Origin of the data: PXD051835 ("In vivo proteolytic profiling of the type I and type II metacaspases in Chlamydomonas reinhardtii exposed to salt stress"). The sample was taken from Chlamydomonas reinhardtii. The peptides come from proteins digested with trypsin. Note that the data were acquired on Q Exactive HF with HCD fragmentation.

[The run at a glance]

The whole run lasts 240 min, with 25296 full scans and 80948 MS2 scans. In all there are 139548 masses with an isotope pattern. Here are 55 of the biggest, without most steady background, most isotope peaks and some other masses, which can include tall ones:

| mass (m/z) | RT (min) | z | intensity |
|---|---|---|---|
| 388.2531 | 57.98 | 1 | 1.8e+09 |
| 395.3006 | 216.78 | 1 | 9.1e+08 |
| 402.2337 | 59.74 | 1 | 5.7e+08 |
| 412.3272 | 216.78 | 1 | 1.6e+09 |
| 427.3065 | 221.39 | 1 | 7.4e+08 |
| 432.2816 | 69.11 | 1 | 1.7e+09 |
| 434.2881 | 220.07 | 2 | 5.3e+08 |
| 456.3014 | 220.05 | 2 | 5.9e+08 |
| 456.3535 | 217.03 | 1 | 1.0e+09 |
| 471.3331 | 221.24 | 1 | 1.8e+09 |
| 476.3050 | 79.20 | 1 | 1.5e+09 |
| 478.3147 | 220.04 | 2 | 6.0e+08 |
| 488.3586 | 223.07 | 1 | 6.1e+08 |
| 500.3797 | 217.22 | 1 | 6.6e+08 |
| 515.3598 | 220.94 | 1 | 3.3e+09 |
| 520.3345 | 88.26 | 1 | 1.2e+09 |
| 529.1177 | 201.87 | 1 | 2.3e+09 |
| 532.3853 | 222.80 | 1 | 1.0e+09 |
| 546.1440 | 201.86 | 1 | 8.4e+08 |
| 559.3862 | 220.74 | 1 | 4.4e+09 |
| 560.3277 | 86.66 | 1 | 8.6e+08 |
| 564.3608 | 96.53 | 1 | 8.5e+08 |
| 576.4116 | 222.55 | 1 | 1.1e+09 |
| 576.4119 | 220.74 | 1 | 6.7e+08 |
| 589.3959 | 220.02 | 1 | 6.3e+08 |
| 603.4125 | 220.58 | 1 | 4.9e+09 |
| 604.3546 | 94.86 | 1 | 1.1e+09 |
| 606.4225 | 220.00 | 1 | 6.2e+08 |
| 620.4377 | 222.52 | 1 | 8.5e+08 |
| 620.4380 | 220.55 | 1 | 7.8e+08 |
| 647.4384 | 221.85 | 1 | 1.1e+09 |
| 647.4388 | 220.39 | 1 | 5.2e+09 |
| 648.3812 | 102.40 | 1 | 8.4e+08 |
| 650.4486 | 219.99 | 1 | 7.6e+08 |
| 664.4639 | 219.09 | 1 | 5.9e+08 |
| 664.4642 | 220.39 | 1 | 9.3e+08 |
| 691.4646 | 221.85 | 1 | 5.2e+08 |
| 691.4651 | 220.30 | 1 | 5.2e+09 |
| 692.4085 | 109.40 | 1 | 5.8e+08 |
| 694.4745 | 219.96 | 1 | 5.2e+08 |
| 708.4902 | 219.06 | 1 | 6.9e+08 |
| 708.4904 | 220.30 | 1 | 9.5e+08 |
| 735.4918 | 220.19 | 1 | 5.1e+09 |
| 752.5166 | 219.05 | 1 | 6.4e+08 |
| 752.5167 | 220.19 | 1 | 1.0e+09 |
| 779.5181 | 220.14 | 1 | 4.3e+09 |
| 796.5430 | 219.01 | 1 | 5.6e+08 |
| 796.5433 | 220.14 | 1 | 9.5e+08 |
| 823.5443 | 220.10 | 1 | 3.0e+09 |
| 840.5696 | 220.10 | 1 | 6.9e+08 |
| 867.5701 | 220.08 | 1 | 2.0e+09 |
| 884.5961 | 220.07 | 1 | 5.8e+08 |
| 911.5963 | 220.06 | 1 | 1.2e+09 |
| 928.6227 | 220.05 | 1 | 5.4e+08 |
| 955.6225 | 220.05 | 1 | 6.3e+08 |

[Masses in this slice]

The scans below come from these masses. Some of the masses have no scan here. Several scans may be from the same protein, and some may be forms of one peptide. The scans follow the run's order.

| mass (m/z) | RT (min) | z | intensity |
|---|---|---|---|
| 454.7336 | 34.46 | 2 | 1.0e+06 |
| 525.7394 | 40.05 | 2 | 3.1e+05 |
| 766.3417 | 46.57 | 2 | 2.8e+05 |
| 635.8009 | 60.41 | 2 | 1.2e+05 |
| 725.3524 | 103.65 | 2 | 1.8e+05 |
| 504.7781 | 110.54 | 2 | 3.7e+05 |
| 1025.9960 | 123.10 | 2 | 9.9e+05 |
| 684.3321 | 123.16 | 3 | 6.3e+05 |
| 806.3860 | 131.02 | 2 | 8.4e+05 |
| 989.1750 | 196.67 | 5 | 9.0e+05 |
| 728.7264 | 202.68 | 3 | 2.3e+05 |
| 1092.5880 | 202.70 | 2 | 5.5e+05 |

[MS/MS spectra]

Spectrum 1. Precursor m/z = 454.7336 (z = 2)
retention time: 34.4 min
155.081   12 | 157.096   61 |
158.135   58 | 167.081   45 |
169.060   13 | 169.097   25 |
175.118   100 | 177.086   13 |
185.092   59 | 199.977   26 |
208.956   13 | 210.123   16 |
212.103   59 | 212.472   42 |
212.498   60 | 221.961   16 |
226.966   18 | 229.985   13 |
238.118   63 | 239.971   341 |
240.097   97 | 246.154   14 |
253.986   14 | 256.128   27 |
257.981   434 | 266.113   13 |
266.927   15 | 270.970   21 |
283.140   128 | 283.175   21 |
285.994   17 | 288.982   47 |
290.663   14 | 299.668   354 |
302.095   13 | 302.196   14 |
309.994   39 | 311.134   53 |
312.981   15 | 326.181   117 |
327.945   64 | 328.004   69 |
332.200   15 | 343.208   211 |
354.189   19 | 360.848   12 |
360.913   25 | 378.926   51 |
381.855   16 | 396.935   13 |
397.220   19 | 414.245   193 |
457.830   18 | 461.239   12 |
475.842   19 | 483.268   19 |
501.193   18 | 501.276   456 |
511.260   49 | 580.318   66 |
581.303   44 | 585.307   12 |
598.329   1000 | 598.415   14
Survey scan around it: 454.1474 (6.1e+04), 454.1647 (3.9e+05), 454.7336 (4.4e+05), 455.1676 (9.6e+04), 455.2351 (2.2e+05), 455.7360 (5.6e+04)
Peak identities: {"int. PS-CO": 157.096, "int. PS-H2O": 167.081, "b2": 169.060, "int. AP": 169.097, "y1": 175.118, "int. PS": 185.092, "a3": 212.103, "int. APS-H2O": 238.118, "b3": 240.097, "y2": 246.154, "int. APS": 256.128, "a4": 283.140, "y6-H2O²⁺": 290.663, "y6²⁺": 299.668, "b4": 311.134, "y3-NH3": 326.181, "y3": 343.208, "y4-NH3": 397.220, "y4": 414.245, "y5-H2O": 483.268, "y5": 501.276, "y6-H2O": 580.318, "y6-NH3": 581.303, "y6": 598.329}
Assignment: (pyro)-QGAAPSAPAR (confident)

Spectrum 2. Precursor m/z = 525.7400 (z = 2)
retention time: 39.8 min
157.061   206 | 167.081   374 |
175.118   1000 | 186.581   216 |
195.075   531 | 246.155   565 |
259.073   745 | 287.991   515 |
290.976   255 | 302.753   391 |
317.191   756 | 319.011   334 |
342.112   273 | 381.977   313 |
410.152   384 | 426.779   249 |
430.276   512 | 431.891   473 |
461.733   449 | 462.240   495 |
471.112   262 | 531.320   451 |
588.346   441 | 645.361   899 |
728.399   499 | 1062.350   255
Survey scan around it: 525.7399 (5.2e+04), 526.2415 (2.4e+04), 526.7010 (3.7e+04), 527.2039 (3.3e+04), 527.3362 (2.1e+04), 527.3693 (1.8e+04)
Peak identities: {"y1": 175.118, "b2-CH4SO": 195.075, "y2": 246.155, "b2": 259.073, "y3": 317.191, "b3-CH4SO": 342.112, "y4": 430.276, "y5": 531.320, "y6": 588.346, "y7": 645.361, "y8-CH4SO": 728.399}
Assignment: (pyro)-QM(ox)M(ox)GGTLAAR (confident)

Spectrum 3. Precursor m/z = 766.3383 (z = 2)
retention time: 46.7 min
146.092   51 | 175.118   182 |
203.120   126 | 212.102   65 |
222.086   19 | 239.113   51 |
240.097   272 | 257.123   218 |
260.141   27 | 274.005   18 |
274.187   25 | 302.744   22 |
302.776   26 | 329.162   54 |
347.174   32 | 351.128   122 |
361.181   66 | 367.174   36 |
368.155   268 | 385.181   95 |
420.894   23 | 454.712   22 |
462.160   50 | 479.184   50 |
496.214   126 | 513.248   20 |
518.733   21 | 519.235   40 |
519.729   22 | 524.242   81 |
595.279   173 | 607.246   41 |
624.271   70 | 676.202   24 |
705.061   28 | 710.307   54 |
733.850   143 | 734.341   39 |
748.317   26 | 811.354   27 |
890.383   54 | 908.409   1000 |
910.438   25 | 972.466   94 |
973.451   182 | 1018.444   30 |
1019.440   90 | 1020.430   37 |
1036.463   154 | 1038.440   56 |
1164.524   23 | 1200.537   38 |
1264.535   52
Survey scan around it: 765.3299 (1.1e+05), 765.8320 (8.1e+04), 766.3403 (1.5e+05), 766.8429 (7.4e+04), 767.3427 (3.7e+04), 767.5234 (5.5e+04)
Peak identities: {"y1": 175.118, "a2": 212.102, "b2-H2O": 222.086, "b2": 240.097, "int. QQ": 257.123, "b3-NH3": 351.128, "y3": 361.181, "b3": 368.155, "int. QQQ": 385.181, "y8²⁺": 454.712, "b4-NH3": 479.184, "b4": 496.214, "y9²⁺": 518.733, "y4": 524.242, "y5": 595.279, "b5-NH3": 607.246, "b5": 624.271, "y6": 710.307, "y7": 811.354, "y8": 908.409, "y9-NH3": 1019.440, "y9": 1036.463, "y10": 1164.524}
Assignment: (pyro)-QQQQQPTDAYADR (confident)

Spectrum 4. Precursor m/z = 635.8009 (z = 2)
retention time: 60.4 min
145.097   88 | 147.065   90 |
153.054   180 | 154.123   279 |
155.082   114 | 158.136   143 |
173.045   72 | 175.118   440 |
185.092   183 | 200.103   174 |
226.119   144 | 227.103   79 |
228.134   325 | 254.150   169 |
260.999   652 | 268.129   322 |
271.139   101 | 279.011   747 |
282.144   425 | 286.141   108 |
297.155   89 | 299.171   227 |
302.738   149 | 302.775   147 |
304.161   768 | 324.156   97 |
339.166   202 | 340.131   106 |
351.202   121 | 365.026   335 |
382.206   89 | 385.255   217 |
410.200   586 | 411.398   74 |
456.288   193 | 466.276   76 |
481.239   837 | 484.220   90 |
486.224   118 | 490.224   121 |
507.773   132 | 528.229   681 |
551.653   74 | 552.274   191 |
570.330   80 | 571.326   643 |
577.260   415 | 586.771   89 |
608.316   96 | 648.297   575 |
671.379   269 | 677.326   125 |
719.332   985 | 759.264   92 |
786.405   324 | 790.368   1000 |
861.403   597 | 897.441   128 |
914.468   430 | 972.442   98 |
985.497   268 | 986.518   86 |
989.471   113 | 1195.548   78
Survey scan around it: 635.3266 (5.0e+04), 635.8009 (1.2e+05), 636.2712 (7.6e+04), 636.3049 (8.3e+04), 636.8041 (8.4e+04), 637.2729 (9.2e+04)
Peak identities: {"a2": 155.082, "y1": 175.118, "int. QA": 200.103, "int. VQ": 228.134, "a3": 254.150, "int. QAA": 271.139, "b3": 282.144, "int. AVQ": 299.171, "y2": 304.161, "a4": 382.206, "b4": 410.200, "b5": 481.239, "y10-H2O²⁺": 486.224, "y4": 490.224, "b6": 552.274, "y5": 577.260, "y6": 648.297, "b8-NH3": 677.326, "y7": 719.332, "y8": 790.368, "y9": 861.403, "y10-NH3": 972.442, "y10": 989.471}
Assignment: (pyro)-QAVQAAAASADER (confident)

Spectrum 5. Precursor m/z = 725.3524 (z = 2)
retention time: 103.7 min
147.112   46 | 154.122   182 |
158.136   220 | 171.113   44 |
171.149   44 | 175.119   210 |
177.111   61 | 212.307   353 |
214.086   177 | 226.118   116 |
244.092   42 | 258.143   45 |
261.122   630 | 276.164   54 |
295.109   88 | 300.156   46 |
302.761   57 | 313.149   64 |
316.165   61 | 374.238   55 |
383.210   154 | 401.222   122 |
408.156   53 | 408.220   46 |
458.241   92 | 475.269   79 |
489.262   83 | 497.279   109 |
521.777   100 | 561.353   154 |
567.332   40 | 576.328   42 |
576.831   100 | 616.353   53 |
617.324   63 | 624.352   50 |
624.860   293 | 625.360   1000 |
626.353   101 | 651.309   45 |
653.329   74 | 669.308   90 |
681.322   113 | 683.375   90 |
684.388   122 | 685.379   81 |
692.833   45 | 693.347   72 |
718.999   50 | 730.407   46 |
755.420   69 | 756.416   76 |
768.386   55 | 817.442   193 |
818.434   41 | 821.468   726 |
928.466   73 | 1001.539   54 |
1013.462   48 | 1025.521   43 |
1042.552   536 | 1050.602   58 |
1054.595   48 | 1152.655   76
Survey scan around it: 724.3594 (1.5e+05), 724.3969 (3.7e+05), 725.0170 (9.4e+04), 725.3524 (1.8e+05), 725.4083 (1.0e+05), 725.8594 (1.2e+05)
Peak identities: {"y1": 147.112, "y2-NH3": 258.143, "b2": 261.122, "int. PQS": 313.149, "y3": 374.238, "b3": 408.156, "y4": 489.262, "y9²⁺": 521.777, "y5": 617.324, "y6": 730.407, "y7": 817.442, "y8-NH3": 928.466, "y9-NH3": 1025.521, "y9": 1042.552}
Assignment: (ac)-AFM(ox)PQSIQDVQK (confident)

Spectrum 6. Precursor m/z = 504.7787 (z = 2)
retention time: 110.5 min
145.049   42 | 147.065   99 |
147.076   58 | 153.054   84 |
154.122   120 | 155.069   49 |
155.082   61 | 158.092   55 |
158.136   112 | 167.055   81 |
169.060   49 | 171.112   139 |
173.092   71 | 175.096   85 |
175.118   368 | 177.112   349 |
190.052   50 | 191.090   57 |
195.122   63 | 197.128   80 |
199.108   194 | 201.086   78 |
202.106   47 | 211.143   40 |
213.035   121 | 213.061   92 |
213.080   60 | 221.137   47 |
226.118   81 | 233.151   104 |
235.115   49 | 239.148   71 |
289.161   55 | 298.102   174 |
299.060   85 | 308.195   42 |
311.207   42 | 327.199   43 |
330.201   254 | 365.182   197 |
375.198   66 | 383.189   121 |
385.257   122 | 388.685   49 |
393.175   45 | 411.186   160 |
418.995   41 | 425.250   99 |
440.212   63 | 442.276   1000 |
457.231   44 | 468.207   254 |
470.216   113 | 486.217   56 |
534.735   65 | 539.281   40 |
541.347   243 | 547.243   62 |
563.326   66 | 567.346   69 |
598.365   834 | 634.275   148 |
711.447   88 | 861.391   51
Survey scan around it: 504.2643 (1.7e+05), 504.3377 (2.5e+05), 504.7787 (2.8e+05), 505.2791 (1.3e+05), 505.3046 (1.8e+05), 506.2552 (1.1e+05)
Peak identities: {"int. GP": 155.082, "y1-NH3": 158.092, "b2": 169.060, "int. LG": 171.112, "y1": 175.118, "int. PL": 211.143, "b3": 298.102, "int. LGVG": 327.199, "a4": 383.189, "y3": 385.257, "b4-H2O": 393.175, "b4": 411.186, "y4-NH3": 425.250, "a5": 440.212, "y4": 442.276, "b5": 468.207, "y5": 541.347, "y6": 598.365, "y7": 711.447}
Assignment: (pyro)-QGELGVGPLR (probable)

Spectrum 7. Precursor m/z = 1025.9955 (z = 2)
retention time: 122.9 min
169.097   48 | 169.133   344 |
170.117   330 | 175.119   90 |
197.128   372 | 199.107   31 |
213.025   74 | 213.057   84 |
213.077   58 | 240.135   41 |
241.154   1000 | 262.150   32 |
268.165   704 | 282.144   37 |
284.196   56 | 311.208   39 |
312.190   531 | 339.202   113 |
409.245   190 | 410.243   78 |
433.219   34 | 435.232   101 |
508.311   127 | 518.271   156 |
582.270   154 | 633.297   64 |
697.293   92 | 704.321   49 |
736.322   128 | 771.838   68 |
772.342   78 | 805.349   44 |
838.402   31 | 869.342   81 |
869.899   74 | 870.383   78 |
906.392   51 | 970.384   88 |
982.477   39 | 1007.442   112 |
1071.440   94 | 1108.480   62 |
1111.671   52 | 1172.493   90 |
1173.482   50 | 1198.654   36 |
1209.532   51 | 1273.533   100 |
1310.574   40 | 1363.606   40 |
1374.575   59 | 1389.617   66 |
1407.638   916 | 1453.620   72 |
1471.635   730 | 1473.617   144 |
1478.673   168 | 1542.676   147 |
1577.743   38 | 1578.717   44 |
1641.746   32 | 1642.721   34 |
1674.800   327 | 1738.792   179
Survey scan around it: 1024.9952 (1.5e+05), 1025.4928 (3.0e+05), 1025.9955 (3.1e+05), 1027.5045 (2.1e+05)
Peak identities: {"y1": 175.119, "int. AAP": 240.135, "int. APV": 268.165, "int. VAAP": 339.202, "b5": 410.243, "y3": 435.232, "y4-CH4SO": 518.271, "y4": 582.270, "y5-CH4SO": 633.297, "y5": 697.293, "y13-CH4SO²⁺": 704.321, "y13²⁺": 736.322, "y14²⁺": 771.838, "y14²⁺ 13C": 772.342, "y7-CH4SO": 805.349, "y7": 869.342, "y16²⁺": 869.899, "y8-CH4SO": 906.392, "y8": 970.384, "y9-CH4SO": 1007.442, "y9": 1071.440, "y10": 1172.493, "y11-CH4SO": 1209.532, "y11": 1273.533, "y12": 1374.575, "y13-CH4SO": 1407.638, "y13-H2O": 1453.620, "y13": 1471.635, "y14-CH4SO": 1478.673, "y14": 1542.676, "y15-CH4SO": 1577.743, "y15": 1641.746, "y16-CH4SO": 1674.800, "y16": 1738.792}
Assignment: AVAAPVAPTTTTTGDDM(ox)PYR (confident)

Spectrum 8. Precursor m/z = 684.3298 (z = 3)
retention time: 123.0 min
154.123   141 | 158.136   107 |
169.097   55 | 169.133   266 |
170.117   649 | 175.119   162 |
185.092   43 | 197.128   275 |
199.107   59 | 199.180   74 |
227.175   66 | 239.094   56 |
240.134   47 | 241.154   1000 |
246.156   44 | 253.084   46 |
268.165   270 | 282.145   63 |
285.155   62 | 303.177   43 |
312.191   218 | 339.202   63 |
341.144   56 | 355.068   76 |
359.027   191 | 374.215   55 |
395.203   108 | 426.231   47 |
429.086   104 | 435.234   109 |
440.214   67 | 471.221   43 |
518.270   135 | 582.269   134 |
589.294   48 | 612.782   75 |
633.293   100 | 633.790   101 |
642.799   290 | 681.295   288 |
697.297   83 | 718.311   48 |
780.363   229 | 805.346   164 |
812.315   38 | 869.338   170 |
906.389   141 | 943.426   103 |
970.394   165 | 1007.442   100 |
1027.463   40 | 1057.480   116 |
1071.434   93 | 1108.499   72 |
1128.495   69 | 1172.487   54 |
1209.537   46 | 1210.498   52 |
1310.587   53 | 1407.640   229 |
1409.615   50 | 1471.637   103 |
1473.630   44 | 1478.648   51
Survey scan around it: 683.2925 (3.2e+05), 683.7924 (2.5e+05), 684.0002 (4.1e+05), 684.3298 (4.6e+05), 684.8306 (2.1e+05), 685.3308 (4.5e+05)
Same neutral mass as scan 7, at another charge and at about the same time. The peaks in common include scan 7's y3, y4, y5, y7, y8, y9, y10 and y13.
Peak identities: {"y1": 175.119, "y3": 435.234, "y4-CH4SO": 518.270, "y4": 582.269, "y5-CH4SO": 633.293, "y5": 697.297, "y7-CH4SO": 805.346, "y6": 812.315, "y7": 869.338, "y8-CH4SO": 906.389, "y8": 970.394, "y9-CH4SO": 1007.442, "y9": 1071.434, "y10": 1172.487, "y11-CH4SO": 1209.537, "y12-CH4SO": 1310.587, "y13-CH4SO": 1407.640, "y13": 1471.637}
Assignment: AVAAPVAPTTTTTGDDM(ox)PYR (probable)

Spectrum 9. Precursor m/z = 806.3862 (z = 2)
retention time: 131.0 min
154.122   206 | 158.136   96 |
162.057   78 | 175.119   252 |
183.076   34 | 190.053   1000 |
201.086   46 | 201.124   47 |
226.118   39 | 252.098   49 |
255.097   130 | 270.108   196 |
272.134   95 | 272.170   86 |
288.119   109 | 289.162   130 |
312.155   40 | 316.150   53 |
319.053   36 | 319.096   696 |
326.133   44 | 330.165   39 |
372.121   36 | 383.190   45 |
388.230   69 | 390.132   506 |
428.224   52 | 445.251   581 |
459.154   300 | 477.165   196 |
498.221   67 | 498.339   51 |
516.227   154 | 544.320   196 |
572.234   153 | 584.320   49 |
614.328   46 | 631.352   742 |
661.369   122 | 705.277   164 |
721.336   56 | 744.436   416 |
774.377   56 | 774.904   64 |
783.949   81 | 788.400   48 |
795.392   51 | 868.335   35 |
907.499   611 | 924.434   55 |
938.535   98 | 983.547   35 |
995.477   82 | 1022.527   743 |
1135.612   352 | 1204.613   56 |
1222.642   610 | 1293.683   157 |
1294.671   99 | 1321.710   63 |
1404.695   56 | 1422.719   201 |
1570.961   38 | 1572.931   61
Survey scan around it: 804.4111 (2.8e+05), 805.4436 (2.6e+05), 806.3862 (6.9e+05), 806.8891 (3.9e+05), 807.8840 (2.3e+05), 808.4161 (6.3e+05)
Peak identities: {"a1": 162.057, "y1": 175.119, "int. EA-H2O": 183.076, "b1": 190.053, "int. EA": 201.086, "int. SL": 201.124, "b2-CH4SO": 255.097, "int. EAS-H2O": 270.108, "y2-NH3": 272.134, "int. EAS": 288.119, "y2": 289.162, "int. SLD": 316.150, "b2": 319.096, "b3-CH4SO": 326.133, "b3-H2O": 372.121, "y3": 388.230, "b3": 390.132, "y4-NH3": 428.224, "y4": 445.251, "b4-H2O": 459.154, "b4": 477.165, "y5": 544.320, "b5-H2O": 572.234, "y6-NH3": 614.328, "y6": 631.352, "b6": 705.277, "y7": 744.436, "b7": 868.335, "y8": 907.499, "y9": 1022.527, "y10": 1135.612, "y11": 1222.642, "y12": 1293.683, "y13": 1422.719}
Assignment: (ac)-M(ox)EASLDYISVGVNR (confident)

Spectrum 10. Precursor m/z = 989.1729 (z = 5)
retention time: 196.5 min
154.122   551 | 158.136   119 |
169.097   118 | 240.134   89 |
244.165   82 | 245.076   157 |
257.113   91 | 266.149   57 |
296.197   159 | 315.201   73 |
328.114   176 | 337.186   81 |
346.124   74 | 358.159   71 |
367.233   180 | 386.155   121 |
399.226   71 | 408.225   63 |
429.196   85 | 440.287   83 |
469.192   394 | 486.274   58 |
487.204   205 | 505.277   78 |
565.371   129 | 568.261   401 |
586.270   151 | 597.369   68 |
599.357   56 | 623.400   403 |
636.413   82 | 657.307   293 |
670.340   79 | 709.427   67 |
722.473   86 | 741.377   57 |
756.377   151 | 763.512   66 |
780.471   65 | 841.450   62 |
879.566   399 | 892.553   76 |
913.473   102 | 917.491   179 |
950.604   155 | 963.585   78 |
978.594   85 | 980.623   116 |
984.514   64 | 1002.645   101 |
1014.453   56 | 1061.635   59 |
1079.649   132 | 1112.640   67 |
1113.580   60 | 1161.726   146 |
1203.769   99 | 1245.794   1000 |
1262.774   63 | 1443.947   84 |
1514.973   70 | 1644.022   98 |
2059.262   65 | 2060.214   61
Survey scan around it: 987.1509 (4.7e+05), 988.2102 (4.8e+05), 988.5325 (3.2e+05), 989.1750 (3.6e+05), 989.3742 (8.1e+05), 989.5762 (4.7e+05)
Peak identities: -
Assignment: no peptide assigned

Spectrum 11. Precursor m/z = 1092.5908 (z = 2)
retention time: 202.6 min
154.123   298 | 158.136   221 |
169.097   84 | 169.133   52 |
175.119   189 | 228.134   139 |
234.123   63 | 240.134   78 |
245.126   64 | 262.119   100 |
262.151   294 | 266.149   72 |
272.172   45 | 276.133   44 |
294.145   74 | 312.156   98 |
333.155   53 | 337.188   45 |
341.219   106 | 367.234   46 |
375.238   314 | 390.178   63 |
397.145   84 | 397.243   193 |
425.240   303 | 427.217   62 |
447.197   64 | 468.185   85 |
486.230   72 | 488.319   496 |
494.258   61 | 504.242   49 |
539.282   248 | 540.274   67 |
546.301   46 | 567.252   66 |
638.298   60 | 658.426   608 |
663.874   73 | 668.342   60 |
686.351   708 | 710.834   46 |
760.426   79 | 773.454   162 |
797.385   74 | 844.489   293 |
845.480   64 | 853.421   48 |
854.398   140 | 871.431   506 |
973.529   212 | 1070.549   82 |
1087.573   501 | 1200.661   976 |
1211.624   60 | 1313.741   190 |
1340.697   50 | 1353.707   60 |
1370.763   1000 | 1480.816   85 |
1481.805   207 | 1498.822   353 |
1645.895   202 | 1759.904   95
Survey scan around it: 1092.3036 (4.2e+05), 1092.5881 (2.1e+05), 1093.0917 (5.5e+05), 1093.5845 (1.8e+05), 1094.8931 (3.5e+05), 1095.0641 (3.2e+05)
Peak identities: {"y1": 175.119, "int. LN": 228.134, "int. NF-CO": 234.123, "y2-NH3": 245.126, "int. NF": 262.119, "y2": 262.151, "int. FQ": 276.133, "b3-H2O": 294.145, "b3": 312.156, "int. FQG": 333.155, "int. LLN": 341.219, "y3": 375.238, "int. NFQ": 390.178, "a4": 397.243, "b4": 425.240, "int. NFQG": 447.197, "y4": 488.319, "b5": 539.282, "y6": 658.426, "b6-H2O": 668.342, "b6": 686.351, "y7": 773.454, "b7-NH3": 797.385, "y8": 844.489, "b8-H2O": 853.421, "b8-NH3": 854.398, "b8": 871.431, "y9": 973.529, "y10-NH3": 1070.549, "y10": 1087.573, "y11": 1200.661, "y12": 1313.741, "b12": 1340.697, "y13": 1370.763, "y14-H2O": 1480.816, "y14-NH3": 1481.805, "y14": 1498.822, "y15": 1645.895}
Assignment: (pyro)-QSLLNFQGILNEADGIIISR (confident)

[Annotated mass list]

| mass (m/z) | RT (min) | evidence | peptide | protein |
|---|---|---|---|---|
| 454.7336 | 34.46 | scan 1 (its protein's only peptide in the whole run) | (pyro)-QGAAPSAPAR | Uncharacterized protein (A0A2K3CV86) (rests on one peptide) |
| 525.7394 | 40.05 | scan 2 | (pyro)-QM(ox)M(ox)GGTLAAR | CFAP43 |
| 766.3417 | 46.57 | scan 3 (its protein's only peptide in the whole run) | (pyro)-QQQQQPTDAYADR | Uncharacterized protein (A0A2K3CUU7) (rests on one peptide) |
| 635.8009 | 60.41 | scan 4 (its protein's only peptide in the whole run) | (pyro)-QAVQAAAASADER | Uncharacterized protein (A0A2K3DMG0) (rests on one peptide) |
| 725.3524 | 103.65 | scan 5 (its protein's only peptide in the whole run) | (ac)-AFM(ox)PQSIQDVQK | Uncharacterized protein (A8IYJ5) (rests on one peptide) |
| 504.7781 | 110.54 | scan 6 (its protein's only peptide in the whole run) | (pyro)-QGELGVGPLR | PPM-type phosphatase domain-containing protein (A0A2K3DBF3) (rests on one peptide) |
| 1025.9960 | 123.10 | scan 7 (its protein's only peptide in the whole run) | AVAAPVAPTTTTTGDDM(ox)PYR | Flavodoxin-like domain-containing protein (A0A2K3CSH6) (rests on one peptide) |
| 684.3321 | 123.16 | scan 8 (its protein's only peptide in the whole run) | AVAAPVAPTTTTTGDDM(ox)PYR | Flavodoxin-like domain-containing protein (A0A2K3CSH6) (rests on one peptide) |
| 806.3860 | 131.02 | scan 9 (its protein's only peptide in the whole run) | (ac)-M(ox)EASLDYISVGVNR | Elongator complex protein 2 (A0A2K3DC06) (rests on one peptide) |
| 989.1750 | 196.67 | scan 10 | unlabelled | - |
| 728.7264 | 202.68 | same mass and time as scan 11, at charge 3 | (pyro)-QSLLNFQGILNEADGIIISR | Pyruvate kinase (A0A2K3DPM5) |
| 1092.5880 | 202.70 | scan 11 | (pyro)-QSLLNFQGILNEADGIIISR | Pyruvate kinase (A0A2K3DPM5) |